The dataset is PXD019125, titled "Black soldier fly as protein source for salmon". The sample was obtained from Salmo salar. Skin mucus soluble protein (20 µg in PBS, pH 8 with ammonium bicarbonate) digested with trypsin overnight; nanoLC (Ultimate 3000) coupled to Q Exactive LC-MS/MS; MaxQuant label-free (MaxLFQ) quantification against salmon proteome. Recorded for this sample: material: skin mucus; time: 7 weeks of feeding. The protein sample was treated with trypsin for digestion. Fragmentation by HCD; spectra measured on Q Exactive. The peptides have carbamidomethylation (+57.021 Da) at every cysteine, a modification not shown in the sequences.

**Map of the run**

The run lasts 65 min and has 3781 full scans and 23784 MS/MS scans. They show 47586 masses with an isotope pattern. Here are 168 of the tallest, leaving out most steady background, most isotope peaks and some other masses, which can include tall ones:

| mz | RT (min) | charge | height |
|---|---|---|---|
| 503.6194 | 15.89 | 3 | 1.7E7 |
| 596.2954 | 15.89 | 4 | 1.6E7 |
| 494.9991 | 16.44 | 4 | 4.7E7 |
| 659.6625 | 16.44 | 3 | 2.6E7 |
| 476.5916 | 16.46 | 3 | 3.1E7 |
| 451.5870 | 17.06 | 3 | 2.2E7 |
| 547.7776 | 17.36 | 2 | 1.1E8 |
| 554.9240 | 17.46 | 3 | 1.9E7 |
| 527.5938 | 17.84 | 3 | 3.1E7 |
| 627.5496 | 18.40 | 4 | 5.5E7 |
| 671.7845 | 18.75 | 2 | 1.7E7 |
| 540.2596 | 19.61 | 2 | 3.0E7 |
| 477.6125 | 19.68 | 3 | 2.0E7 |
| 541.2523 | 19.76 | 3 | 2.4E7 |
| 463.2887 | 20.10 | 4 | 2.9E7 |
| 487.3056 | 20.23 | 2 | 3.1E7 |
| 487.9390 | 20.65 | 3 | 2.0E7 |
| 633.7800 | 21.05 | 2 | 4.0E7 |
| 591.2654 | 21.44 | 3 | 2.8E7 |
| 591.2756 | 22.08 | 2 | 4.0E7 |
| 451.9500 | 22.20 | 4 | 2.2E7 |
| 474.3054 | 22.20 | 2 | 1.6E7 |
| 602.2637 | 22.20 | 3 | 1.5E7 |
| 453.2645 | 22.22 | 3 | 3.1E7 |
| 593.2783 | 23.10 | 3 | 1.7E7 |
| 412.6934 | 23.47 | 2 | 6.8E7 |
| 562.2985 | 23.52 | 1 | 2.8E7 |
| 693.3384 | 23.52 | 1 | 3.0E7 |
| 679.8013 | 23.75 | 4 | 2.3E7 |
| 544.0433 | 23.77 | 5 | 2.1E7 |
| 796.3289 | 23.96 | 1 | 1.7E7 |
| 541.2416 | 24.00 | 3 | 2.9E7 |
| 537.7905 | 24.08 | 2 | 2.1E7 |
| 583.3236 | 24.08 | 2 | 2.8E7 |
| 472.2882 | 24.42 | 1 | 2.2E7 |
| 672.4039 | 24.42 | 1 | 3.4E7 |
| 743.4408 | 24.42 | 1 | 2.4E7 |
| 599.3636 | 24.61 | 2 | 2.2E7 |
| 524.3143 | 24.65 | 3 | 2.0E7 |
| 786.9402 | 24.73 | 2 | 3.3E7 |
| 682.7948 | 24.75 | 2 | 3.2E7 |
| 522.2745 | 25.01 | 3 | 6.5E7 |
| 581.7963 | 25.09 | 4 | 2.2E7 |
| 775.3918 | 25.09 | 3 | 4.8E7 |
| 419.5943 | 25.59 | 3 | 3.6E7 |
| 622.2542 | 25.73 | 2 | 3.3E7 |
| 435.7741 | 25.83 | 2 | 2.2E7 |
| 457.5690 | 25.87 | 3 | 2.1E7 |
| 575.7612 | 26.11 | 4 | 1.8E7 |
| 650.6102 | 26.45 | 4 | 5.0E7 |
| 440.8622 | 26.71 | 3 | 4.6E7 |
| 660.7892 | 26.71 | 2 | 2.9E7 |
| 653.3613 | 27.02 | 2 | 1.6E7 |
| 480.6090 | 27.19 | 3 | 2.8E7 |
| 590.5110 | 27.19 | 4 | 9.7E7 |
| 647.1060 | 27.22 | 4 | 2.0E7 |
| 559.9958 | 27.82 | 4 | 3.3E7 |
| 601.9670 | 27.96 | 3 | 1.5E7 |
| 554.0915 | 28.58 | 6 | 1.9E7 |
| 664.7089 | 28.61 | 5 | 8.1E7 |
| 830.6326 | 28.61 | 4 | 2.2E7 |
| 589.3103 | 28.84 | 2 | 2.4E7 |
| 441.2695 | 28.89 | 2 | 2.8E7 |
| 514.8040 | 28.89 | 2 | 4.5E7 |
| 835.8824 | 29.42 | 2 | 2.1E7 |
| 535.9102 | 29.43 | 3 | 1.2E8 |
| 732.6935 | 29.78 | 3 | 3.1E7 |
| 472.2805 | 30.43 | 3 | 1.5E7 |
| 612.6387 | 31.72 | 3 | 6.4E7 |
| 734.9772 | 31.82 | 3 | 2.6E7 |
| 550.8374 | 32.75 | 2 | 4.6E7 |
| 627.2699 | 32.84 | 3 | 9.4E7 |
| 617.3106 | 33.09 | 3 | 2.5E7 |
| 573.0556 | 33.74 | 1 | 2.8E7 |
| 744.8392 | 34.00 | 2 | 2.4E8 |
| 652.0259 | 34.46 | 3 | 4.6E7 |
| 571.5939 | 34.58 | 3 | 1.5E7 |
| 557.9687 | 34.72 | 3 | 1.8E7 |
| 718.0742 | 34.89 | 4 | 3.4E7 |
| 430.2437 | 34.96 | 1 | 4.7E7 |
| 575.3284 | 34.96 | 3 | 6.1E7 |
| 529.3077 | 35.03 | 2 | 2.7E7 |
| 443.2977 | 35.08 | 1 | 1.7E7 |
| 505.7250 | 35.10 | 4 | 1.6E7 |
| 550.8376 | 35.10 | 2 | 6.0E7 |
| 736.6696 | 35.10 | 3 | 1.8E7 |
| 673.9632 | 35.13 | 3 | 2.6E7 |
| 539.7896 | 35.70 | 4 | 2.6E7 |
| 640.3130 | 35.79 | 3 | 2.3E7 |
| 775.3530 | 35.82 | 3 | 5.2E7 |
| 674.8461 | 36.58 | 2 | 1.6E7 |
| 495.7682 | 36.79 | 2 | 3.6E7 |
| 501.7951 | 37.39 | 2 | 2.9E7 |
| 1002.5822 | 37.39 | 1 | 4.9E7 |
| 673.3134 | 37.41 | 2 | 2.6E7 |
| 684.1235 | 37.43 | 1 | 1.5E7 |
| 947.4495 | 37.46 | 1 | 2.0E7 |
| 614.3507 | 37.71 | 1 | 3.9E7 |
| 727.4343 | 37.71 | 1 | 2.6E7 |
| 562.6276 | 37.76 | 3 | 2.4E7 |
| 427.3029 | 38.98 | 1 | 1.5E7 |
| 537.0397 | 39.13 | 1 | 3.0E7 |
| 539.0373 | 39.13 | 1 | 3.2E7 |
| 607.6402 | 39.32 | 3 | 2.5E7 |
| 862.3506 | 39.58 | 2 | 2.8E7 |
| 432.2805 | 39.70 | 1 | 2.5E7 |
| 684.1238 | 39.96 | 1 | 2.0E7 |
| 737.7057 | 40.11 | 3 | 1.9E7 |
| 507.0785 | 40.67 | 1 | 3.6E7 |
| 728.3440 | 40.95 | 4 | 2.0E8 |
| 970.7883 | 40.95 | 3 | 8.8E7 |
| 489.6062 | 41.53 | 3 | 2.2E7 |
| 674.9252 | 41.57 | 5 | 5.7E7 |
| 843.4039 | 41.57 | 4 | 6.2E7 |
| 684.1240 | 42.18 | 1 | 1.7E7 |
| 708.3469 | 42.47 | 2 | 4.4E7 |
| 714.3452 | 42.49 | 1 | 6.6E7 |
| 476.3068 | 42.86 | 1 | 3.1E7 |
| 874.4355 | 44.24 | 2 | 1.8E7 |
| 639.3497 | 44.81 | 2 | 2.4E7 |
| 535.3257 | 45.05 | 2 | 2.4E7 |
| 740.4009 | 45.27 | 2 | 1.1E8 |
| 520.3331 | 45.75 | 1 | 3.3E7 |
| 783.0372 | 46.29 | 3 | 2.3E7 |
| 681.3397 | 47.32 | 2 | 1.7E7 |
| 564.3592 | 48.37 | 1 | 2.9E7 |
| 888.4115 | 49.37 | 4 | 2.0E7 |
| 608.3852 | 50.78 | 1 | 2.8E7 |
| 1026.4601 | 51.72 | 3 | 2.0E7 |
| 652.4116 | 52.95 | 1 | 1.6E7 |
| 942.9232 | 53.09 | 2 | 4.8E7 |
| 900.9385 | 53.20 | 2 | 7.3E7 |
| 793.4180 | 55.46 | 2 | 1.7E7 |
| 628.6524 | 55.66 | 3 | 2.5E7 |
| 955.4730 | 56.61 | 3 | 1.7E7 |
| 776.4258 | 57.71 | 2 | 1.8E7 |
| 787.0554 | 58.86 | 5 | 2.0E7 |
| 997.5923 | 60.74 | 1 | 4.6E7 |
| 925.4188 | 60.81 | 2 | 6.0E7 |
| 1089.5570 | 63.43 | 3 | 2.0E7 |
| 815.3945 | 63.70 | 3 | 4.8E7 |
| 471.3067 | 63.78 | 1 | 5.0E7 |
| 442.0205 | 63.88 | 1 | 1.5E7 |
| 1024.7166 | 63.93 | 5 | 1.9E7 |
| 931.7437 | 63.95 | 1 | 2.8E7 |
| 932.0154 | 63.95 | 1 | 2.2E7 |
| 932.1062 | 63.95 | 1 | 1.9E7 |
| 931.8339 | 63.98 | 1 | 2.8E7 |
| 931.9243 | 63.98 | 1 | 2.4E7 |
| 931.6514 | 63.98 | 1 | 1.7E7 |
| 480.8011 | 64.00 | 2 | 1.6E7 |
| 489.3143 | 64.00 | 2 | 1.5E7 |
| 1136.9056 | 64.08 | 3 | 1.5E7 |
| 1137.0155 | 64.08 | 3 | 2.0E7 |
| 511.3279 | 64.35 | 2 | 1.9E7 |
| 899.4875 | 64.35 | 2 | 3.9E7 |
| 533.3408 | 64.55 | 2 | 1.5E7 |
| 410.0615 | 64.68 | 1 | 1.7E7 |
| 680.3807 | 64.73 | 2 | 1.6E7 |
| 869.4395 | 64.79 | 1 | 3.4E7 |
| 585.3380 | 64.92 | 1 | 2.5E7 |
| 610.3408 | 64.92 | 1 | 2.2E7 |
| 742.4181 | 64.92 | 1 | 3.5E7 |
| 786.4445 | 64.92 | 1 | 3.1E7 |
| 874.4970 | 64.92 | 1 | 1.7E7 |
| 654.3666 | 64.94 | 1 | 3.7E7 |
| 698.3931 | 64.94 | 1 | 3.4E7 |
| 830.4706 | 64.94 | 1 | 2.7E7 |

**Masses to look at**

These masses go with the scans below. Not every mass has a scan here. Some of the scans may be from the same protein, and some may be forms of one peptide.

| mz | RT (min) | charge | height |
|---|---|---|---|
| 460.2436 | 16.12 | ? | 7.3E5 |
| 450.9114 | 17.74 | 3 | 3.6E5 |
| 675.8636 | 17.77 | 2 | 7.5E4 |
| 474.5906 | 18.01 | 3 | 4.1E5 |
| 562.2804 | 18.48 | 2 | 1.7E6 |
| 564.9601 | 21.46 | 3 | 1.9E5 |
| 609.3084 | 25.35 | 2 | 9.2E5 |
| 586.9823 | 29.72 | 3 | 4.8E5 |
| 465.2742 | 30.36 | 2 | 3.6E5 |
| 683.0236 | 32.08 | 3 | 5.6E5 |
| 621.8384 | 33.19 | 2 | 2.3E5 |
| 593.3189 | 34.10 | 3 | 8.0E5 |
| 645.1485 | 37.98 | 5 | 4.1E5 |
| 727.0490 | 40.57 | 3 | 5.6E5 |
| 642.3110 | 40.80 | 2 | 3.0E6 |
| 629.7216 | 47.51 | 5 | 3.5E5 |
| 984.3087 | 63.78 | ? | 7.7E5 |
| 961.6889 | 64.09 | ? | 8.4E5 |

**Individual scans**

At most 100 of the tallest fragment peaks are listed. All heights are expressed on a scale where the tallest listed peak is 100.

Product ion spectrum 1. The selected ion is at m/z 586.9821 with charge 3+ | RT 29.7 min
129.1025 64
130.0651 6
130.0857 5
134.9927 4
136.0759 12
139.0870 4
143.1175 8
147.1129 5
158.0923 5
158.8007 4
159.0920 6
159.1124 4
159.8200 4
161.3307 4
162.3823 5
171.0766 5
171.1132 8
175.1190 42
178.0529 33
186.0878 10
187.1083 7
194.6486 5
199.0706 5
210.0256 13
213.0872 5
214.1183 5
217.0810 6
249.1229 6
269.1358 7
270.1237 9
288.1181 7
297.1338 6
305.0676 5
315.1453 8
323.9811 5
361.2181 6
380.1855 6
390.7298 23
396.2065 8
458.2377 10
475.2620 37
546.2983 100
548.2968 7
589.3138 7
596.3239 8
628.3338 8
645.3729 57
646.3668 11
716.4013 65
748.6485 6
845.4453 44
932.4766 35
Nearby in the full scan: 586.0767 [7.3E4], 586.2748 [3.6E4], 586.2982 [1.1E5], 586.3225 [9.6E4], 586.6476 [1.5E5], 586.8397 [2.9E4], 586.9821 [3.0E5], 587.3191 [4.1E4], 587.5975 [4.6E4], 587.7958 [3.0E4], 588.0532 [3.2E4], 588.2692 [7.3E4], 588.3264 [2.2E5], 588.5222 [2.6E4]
Proposed peptide: QWVKANVSEAVANSVR as its M+1 isotope
Confidence: high
From: Triosephosphate isomerase (LOC106583351, A0A1S3P5Q0)
Annotated peaks:
- AV-CO internal, 143.1175
- y1-NH3, 158.0923
- immonium W, 159.0920
- VS-CO internal, 159.1124
- AV internal, 171.1132
- y1, 175.1190
- AN internal, 186.0878
- VS internal, 187.1083
- SE-H2O internal, 199.0706
- NV internal, 214.1183
- SE internal, 217.0810
- SEA internal, 288.1181
- b2-H2O, 297.1338
- b2, 315.1453
- y3, 361.2181
- b3-H2O, 396.2065
- y4-NH3, 458.2377
- y4, 475.2620
- y5, 546.2983
- b5-NH3, 596.3239
- y6-NH3, 628.3338
- y6, 645.3729
- y7, 716.4013
- y8, 845.4453
- y9, 932.4766

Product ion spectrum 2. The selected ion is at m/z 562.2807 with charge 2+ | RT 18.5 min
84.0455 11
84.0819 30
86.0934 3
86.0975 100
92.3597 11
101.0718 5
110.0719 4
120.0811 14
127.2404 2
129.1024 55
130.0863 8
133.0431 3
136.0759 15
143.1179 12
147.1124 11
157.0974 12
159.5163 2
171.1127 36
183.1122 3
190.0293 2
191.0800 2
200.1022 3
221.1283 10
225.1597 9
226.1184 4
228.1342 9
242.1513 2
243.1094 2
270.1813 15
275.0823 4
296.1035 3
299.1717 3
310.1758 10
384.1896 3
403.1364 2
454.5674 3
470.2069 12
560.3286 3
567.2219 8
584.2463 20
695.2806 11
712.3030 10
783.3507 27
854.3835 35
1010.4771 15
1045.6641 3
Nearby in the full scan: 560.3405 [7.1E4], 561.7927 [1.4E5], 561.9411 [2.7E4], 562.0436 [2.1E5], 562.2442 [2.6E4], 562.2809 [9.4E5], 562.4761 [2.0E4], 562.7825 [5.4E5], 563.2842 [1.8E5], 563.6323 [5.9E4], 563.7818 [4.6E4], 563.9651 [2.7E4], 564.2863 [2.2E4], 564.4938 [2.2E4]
Proposed peptide: IGVAAQNCYK
Confidence: high
From: Triosephosphate isomerase (LOC106583351, A0A1S3P5Q0)
Annotated peaks:
- immonium Q-NH3, 84.0455
- immonium K-NH3, 84.0819
- immonium L/I, 86.0975
- immonium Q, 101.0718
- y1-H2O, 129.1024
- y1-NH3, 130.0863
- immonium C(cam), 133.0431
- immonium Y, 136.0759
- a2, 143.1179
- y1, 147.1124
- GV internal, 157.0974
- b2, 171.1127
- AQ internal, 200.1022
- GVA internal, 228.1342
- VAA internal, 242.1513
- QN internal, 243.1094
- b3, 270.1813
- NC internal, 275.0823
- GVAA internal, 299.1717
- y2, 310.1758
- QNC internal, 403.1364
- y3, 470.2069
- y4-NH3, 567.2219
- y4, 584.2463
- y5-NH3, 695.2806
- y5, 712.3030
- y6, 783.3507
- y7, 854.3835
- y9, 1010.4771

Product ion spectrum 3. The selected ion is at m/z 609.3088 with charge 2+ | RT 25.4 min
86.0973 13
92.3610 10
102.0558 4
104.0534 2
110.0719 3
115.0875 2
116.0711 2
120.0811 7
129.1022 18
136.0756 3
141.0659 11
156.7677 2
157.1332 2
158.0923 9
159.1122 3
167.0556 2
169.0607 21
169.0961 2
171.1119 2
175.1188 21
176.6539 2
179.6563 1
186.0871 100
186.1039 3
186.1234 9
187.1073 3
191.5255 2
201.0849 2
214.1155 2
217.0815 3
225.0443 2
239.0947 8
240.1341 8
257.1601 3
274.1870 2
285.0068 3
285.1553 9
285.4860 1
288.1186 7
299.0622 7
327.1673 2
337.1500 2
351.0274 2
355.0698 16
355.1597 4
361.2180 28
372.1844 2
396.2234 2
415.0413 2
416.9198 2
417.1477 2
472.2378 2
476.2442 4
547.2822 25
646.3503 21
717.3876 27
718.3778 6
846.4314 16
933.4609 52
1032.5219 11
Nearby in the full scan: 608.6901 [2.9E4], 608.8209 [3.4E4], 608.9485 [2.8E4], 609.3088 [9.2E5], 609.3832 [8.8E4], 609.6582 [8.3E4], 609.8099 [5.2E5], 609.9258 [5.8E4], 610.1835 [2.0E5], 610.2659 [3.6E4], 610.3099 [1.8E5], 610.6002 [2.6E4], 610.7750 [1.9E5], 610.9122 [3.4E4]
Proposed peptide: ANVSEAVADSVR
Confidence: high
From: Triosephosphate isomerase (LOC106583351, A0A1S3P5Q0) (or a close relative)
Annotated peaks:
- immonium E, 102.0558
- a2, 158.0923
- VS-CO internal, 159.1122
- b2-NH3, 169.0607
- VS-H2O internal, 169.0961
- AV internal, 171.1119
- y1, 175.1188
- b2, 186.0871
- VS internal, 187.1073
- EA internal, 201.0849
- SE internal, 217.0815
- a3, 257.1601
- y2, 274.1870
- b3, 285.1553
- SEA internal, 288.1186
- b4-NH3, 355.1597
- y3, 361.2180
- b4, 372.1844
- y4, 476.2442
- y5, 547.2822
- y6, 646.3503
- y7, 717.3876
- y8, 846.4314
- y9, 933.4609
- y10, 1032.5219

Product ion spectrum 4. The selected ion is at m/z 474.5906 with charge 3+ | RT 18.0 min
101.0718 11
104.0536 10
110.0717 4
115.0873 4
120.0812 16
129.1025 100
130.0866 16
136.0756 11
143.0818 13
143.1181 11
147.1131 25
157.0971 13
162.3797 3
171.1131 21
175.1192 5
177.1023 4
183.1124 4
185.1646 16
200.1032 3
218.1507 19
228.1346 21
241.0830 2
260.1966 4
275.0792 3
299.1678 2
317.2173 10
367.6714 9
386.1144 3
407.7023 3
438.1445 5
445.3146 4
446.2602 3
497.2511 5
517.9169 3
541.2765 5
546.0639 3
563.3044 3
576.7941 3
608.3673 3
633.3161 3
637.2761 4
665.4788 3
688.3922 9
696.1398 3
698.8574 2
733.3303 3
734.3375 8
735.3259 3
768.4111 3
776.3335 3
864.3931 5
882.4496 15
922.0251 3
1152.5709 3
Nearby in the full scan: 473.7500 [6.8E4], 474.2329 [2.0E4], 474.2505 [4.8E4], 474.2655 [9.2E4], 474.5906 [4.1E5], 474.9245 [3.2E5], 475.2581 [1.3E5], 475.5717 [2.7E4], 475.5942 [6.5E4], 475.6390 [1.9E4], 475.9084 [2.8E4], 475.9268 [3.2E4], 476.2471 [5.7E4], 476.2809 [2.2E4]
Against scan 2, this peptide measures about 298.20 Da heavier. The peaks in common include that scan's b2 and y1. Shifted by that mass: that scan's y2 to 608.3673 (y5 here), y3 to 768.4111 (y6 here), y4 to 882.4496 (y7 here), y7 to 1152.5709 (y10 here).
Proposed peptide: IGVAAQNCYKVAK
Confidence: high
From: a variant or close relative of Triosephosphate isomerase (LOC106583351, A0A1S3P5Q0)
Annotated peaks:
- immonium Q, 101.0718
- y1-H2O, 129.1025
- y1-NH3, 130.0866
- immonium Y, 136.0756
- a2, 143.1181
- y1, 147.1131
- b2, 171.1131
- y2, 218.1507
- GVA internal, 228.1346
- y3, 317.2173
- NCY internal, 438.1445
- y4, 445.3146
- y8-NH3++, 497.2511
- y9++, 541.2765
- y10++, 576.7941
- y5, 608.3673
- y6, 768.4111
- y7, 882.4496
- y10, 1152.5709

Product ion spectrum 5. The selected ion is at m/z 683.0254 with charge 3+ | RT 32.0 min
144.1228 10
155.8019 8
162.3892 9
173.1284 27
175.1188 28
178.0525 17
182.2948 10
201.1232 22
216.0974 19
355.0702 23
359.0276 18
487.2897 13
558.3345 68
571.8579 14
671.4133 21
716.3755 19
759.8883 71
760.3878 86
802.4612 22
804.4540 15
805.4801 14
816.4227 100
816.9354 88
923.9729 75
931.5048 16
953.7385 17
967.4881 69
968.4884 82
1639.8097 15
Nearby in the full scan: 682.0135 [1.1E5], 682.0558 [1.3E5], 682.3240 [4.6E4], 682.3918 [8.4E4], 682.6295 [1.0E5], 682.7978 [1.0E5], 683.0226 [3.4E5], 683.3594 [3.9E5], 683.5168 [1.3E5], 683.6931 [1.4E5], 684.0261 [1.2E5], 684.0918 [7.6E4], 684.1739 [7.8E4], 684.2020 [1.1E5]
Proposed peptide: LSSQLSSREQEMIALQAR
Confidence: high
From: Ribosome-binding protein 1 (LOC106589909, A0ABM3E4H0)
Annotated peaks:
- a2, 173.1284
- y1, 175.1188
- b2, 201.1232
- SQ internal, 216.0974
- y4, 487.2897
- y5, 558.3345
- y6, 671.4133
- y12++, 716.3755
- y13++, 759.8883
- y13++ iso1, 760.3878
- y7, 802.4612
- y14++, 816.4227
- y16++, 923.9729
- y8, 931.5048
- y17++, 967.4881

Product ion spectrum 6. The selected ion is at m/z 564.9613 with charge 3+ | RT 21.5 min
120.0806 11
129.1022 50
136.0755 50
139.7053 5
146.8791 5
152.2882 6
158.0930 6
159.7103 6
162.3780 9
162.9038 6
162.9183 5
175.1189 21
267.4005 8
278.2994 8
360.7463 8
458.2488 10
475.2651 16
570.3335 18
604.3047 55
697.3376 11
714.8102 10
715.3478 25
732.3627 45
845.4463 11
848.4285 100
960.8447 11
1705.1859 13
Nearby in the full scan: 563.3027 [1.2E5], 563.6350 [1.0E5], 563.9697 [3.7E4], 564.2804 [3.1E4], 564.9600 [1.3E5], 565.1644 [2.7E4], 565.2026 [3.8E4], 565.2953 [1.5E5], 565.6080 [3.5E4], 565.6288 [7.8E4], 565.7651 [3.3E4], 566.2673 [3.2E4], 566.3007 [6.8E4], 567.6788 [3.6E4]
Proposed peptide: LRAQTYDLQESNVR
Confidence: fairly high
From: Septin (LOC106574278, A0A1S3MQN4)
Annotated peaks:
- immonium Y, 136.0755
- y1-NH3, 158.0930
- y1, 175.1189
- y4, 475.2651
- b5, 570.3335
- y5, 604.3047
- y6, 732.3627
- y7, 845.4463
- b7, 848.4285

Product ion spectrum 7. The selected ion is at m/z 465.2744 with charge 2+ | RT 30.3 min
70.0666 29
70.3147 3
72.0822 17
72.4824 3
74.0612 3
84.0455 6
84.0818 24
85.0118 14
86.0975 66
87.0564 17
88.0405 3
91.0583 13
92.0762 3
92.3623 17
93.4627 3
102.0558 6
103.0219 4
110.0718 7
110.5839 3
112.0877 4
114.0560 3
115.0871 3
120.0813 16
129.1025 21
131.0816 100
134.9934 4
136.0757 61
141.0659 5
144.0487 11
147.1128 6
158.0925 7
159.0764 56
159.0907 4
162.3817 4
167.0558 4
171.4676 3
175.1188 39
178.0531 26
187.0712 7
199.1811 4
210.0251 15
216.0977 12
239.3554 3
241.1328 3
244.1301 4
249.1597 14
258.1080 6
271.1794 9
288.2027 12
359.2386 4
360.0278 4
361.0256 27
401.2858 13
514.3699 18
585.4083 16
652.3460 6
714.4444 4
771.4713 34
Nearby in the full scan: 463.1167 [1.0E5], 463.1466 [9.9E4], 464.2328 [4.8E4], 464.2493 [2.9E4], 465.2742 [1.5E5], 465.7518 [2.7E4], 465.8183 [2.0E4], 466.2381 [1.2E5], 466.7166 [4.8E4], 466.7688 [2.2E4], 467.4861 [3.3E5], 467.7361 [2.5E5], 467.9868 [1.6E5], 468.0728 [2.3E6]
Proposed peptide: SAGEALLLR
Confidence: fairly high
From: Calpain-8 (capn12, A0A1S3SXT2)
Annotated peaks:
- immonium E-H2O, 84.0455
- immonium L/I, 86.0975
- immonium E, 102.0558
- immonium R-NH3, 112.0877
- a2, 131.0816
- b2-H2O, 141.0659
- y1-NH3, 158.0925
- b2, 159.0764
- y1, 175.1188
- GE internal, 187.0712
- b3, 216.0977
- AGE internal, 258.1080
- y2-NH3, 271.1794
- y2, 288.2027
- y3, 401.2858
- y4, 514.3699
- y5, 585.4083
- y6, 714.4444
- y7, 771.4713

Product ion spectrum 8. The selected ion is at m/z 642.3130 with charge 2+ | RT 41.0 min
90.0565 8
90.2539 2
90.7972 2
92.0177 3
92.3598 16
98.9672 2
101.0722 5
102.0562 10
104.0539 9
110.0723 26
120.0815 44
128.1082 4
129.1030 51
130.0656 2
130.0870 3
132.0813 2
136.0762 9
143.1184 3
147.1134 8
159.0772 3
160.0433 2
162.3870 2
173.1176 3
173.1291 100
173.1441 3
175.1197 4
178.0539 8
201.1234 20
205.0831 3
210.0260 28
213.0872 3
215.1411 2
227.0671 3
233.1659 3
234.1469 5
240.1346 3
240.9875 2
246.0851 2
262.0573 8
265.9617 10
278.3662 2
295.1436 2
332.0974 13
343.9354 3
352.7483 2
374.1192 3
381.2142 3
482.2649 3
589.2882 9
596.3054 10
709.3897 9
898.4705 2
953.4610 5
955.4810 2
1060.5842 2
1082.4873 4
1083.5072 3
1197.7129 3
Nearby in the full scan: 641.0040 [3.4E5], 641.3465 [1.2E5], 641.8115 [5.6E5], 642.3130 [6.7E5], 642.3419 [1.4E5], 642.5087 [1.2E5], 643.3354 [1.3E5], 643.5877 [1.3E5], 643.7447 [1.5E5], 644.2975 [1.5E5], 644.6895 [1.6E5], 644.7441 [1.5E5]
Proposed peptide: SLEDEINTFSK as its M+1 isotope
Confidence: high
From: Septin (LOC106574278, A0A1S3MQN4)
Annotated peaks:
- immonium E, 102.0562
- immonium F, 120.0815
- y1-H2O, 129.1030
- y1-NH3, 130.0870
- y1, 147.1134
- a2, 173.1291
- b2, 201.1234
- y2, 234.1469
- EDE internal, 374.1192
- y3, 381.2142
- y4, 482.2649
- y10-H2O++, 589.2882
- y5, 596.3054
- y6, 709.3897
- y8, 953.4610

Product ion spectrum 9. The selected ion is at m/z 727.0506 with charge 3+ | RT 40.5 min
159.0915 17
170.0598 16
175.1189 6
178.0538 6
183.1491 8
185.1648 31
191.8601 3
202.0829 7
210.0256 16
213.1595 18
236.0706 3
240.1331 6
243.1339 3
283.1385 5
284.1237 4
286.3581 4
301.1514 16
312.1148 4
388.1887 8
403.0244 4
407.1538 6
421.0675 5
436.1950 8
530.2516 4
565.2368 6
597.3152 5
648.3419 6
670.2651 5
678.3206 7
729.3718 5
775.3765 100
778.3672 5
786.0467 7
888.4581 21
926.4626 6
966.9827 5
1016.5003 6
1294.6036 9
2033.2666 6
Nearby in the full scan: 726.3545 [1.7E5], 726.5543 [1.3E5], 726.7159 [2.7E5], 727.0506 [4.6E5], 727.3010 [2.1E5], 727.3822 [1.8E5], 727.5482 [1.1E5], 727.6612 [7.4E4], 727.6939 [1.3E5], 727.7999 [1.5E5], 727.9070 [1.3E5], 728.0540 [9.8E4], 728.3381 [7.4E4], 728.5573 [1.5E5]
Proposed peptide: LVNSVLEKDYQLPLETCR as its M+2 isotope
Confidence: high
From: Calpain-8 (capn12, A0A1S3SXT2)
Annotated peaks:
- y1, 175.1189
- a2, 185.1648
- NS internal, 202.0829
- b2, 213.1595
- LE internal, 243.1339
- VNS-H2O internal, 283.1385
- VNS internal, 301.1514
- y6++, 388.1887
- DYQ internal, 407.1538
- y3, 436.1950
- y4, 565.2368
- y5, 678.3206
- y6, 775.3765
- y7, 888.4581
- y8, 1016.5003
- y10, 1294.6036

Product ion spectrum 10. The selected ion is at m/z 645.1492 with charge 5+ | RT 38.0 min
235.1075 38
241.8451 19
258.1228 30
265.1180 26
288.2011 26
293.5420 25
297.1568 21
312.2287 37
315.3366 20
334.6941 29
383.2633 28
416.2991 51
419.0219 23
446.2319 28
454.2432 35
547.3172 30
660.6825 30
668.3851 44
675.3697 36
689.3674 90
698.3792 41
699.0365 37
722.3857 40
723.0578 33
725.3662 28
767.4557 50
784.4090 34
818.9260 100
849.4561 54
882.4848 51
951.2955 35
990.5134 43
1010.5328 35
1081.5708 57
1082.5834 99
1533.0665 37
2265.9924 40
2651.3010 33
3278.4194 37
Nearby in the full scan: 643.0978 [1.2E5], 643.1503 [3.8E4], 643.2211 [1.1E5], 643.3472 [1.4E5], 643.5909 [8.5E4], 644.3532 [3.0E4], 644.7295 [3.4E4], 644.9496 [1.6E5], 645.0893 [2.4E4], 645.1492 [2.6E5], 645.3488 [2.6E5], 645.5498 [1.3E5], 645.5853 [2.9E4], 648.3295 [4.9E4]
Proposed peptide: VVLAYEPVWAIGTGKTASPAQAQDVHDKLR as its M+1 isotope
Confidence: high
From: Triosephosphate isomerase (LOC106583351, A0A1S3P5Q0)
Annotated peaks:
- AY internal, 235.1075
- WA internal, 258.1228
- y2, 288.2011
- PAQ internal, 297.1568
- b3, 312.2287
- y5++, 334.6941
- b4, 383.2633
- y3, 416.2991
- PVWA internal, 454.2432
- y19+++, 660.6825
- y5, 668.3851
- b6, 675.3697
- y12++, 689.3674
- y20+++, 698.3792
- y6, 767.4557
- y15++, 818.9260
- y24+++, 849.4561
- y7, 882.4848
- y19++, 990.5134
- y8, 1010.5328
- y9, 1081.5708
- y21++, 1082.5834

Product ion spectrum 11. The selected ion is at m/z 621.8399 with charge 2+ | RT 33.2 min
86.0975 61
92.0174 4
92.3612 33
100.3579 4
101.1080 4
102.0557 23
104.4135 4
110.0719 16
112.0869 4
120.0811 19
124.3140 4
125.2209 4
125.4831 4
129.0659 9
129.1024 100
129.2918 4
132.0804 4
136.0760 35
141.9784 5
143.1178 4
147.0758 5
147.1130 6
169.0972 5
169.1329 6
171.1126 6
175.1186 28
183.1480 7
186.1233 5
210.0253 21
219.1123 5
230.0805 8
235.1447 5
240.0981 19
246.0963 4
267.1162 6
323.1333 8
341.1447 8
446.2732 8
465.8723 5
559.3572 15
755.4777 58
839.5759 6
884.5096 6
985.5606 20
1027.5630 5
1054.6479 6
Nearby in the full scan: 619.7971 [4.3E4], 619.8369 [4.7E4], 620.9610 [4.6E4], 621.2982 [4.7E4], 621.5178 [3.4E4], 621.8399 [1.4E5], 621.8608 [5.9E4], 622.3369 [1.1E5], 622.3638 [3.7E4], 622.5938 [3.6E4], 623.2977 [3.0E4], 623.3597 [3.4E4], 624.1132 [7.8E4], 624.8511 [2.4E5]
Proposed peptide: EQTEPVLASLR
Confidence: fairly high
From: Calpain-8 (capn12, A0A1S3SXT2)
Annotated peaks:
- immonium L/I, 86.0975
- a1, 102.0557
- immonium R-NH3, 112.0869
- y1, 175.1186
- b2-H2O, 240.0981
- b3-H2O, 341.1447
- y4, 446.2732
- y5, 559.3572
- y7, 755.4777
- y8, 884.5096
- y9, 985.5606

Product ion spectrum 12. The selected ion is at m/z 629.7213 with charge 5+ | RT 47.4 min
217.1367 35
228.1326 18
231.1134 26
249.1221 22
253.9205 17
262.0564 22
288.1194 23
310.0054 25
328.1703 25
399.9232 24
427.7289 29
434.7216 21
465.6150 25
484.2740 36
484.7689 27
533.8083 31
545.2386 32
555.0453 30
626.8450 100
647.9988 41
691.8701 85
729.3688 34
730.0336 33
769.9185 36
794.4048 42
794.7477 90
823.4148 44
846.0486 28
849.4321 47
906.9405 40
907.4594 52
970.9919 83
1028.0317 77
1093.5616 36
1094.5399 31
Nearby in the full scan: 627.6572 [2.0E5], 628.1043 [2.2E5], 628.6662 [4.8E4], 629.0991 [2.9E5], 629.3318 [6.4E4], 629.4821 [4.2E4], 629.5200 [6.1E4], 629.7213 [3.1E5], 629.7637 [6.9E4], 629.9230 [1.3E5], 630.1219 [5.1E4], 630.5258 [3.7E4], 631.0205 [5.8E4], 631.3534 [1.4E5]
Proposed peptide: GAFTGEISPVMIKDCGVEWVILGHSERR as its M+1 isotope
Confidence: fairly high
From: a variant or close relative of Triosephosphate isomerase (LOC106583351, A0A1S3P5Q0)
Annotated peaks:
- TGE internal, 288.1194
- PVM internal, 328.1703
- y7++, 427.7289
- y8++, 484.2740
- y9++, 533.8083
- b6-H2O, 545.2386
- y10++, 626.8450
- y20+++, 794.4048
- y21+++, 823.4148
- y14++, 849.4321
- y15++, 906.9405
- y16++, 970.9919

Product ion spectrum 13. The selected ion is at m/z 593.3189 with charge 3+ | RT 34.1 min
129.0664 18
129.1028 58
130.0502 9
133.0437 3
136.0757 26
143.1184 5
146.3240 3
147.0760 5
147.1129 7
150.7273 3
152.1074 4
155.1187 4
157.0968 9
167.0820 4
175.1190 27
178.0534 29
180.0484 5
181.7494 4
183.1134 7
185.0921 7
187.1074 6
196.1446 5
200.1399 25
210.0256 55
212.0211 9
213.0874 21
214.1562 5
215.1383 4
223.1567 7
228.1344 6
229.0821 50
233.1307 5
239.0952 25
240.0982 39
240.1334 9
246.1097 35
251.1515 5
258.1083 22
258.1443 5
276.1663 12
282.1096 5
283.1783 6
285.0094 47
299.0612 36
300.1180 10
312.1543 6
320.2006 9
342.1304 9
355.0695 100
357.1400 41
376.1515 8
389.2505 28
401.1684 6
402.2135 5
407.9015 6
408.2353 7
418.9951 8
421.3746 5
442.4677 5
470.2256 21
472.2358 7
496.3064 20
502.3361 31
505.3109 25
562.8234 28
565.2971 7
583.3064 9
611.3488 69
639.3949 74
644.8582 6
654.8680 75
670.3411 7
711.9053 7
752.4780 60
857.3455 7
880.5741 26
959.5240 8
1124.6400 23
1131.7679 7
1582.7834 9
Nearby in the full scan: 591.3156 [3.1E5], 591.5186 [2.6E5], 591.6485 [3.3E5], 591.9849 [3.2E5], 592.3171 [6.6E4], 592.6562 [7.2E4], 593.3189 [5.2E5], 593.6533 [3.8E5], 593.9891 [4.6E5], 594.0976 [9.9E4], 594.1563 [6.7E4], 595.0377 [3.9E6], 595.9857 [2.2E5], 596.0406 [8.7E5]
Proposed peptide: [+42.0106]-GEQLSPDEKLHLITR
Confidence: high
From: Tyrosine--tRNA ligase (yars1, A0ABM3E442)
Annotated peaks:
- SP-CO internal, 157.0968
- SP-H2O internal, 167.0820
- y1, 175.1190
- SP internal, 185.0921
- PD internal, 213.0874
- IT internal, 215.1383
- LH-CO internal, 223.1567
- b2, 229.0821
- EQ-H2O internal, 240.0982
- EK-H2O internal, 240.1334
- LH internal, 251.1515
- EQ internal, 258.1083
- EK internal, 258.1443
- y2, 276.1663
- SPD-H2O internal, 282.1096
- SPD internal, 300.1180
- y5++, 320.2006
- PDE internal, 342.1304
- b3, 357.1400
- y3, 389.2505
- b4, 470.2256
- y8-H2O++, 496.3064
- y4, 502.3361
- y8++, 505.3109
- y9++, 562.8234
- PDEKL internal, 583.3064
- y10++, 611.3488
- y5, 639.3949
- y11++, 654.8680
- y6, 752.4780
- y7, 880.5741
- y9, 1124.6400

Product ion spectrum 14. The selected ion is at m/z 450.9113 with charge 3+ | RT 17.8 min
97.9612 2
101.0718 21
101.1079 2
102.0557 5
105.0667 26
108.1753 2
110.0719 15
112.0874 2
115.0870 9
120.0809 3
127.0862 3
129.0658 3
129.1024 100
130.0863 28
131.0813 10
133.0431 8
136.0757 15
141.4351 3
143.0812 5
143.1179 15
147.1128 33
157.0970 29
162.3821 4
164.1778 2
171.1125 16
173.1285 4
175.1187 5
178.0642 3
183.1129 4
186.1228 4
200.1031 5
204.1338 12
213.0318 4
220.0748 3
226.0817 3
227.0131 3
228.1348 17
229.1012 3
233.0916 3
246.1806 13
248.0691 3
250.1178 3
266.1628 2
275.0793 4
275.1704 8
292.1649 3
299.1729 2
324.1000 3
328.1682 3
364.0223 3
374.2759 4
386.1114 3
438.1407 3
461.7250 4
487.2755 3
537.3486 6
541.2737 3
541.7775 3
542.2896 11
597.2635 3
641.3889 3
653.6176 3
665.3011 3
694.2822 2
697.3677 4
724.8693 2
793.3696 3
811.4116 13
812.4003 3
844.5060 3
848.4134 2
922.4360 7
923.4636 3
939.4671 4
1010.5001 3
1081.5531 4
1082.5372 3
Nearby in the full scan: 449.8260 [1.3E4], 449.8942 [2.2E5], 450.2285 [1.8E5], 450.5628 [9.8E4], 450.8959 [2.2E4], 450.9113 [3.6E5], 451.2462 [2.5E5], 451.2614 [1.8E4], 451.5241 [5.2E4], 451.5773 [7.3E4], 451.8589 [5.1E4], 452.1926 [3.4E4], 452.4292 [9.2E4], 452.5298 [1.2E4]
Against scan 2, the neutral mass is about 227.17 Da heavier. The peaks in common include that scan's b2 and y1. Moved by the same mass: scan 2's y3 to 697.3677 (y5 here), y4 to 811.4116 (y6 here), y5 to 939.4671 (y7 here), y6 to 1010.5001 (y8 here), y7 to 1081.5531 (y9 here).
Proposed peptide: IGVAAQNCYKVK
Confidence: high
From: Triosephosphate isomerase (LOC106583351, A0A1S3P5Q0)
Annotated peaks:
- immonium Q, 101.0718
- immonium K, 101.1079
- y1-H2O, 129.1024
- y1-NH3, 130.0863
- immonium C(cam), 133.0431
- immonium Y, 136.0757
- a2, 143.1179
- y1, 147.1128
- b2, 171.1125
- GVA internal, 228.1348
- y2, 246.1806
- GVAA internal, 299.1729
- y3, 374.2759
- NCY internal, 438.1407
- y7-NH3++, 461.7250
- y9++, 541.2737
- y9++ iso1, 541.7775
- y5, 697.3677
- y6, 811.4116
- y7-NH3, 922.4360
- y7, 939.4671
- y8, 1010.5001
- y9, 1081.5531

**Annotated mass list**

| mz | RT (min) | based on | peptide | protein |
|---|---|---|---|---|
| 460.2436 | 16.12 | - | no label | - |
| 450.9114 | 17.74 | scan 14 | IGVAAQNCYKVK | Triosephosphate isomerase (A0A1S3P5Q0) |
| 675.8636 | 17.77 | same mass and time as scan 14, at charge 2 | IGVAAQNCYKVK | Triosephosphate isomerase (A0A1S3P5Q0) |
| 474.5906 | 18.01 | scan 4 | IGVAAQNCYKVAK | a variant or close relative of Triosephosphate isomerase (A0A1S3P5Q0) |
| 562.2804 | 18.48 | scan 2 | IGVAAQNCYK | Triosephosphate isomerase (A0A1S3P5Q0) |
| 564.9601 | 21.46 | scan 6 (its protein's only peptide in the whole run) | LRAQTYDLQESNVR | Septin (A0A1S3MQN4) (rests on one peptide) |
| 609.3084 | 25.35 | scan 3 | ANVSEAVADSVR | Triosephosphate isomerase (A0A1S3P5Q0) (or a close relative) |
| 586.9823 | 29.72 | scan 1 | QWVKANVSEAVANSVR as its M+1 isotope | Triosephosphate isomerase (A0A1S3P5Q0) |
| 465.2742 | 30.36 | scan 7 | SAGEALLLR | capn12 |
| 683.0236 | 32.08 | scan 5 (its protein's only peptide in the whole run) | LSSQLSSREQEMIALQAR | Ribosome-binding protein 1 (A0ABM3E4H0) (rests on one peptide) |
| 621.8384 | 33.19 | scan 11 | EQTEPVLASLR | capn12 |
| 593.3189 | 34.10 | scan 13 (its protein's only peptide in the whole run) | [+42.0106]-GEQLSPDEKLHLITR | yars1 (rests on one peptide) |
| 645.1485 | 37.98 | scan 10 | VVLAYEPVWAIGTGKTASPAQAQDVHDKLR as its M+1 isotope | Triosephosphate isomerase (A0A1S3P5Q0) |
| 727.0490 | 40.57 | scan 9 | LVNSVLEKDYQLPLETCR as its M+2 isotope | capn12 |
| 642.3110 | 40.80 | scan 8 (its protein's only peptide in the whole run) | SLEDEINTFSK as its M+1 isotope | Septin (A0A1S3MQN4) (rests on one peptide) |
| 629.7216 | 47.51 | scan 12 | GAFTGEISPVMIKDCGVEWVILGHSERR as its M+1 isotope | a variant or close relative of Triosephosphate isomerase (A0A1S3P5Q0) |
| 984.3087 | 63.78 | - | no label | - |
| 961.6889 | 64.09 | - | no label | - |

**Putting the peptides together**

- Scans 1, 2, 3, 4, 10, 12 and 14: 7 peptides of Triosephosphate isomerase (LOC106583351, A0A1S3P5Q0) or of its close relatives.
- Scans 6 and 8: 2 peptides of Septin (LOC106574278, A0A1S3MQN4). These scans cover residues 80-93 and 387-397 of its 428 residues.
- Scans 7, 9 and 11: 3 peptides of Calpain-8 (capn12, A0A1S3SXT2). These scans cover residues 262-270, 566-583 and 600-610 of its 704 residues.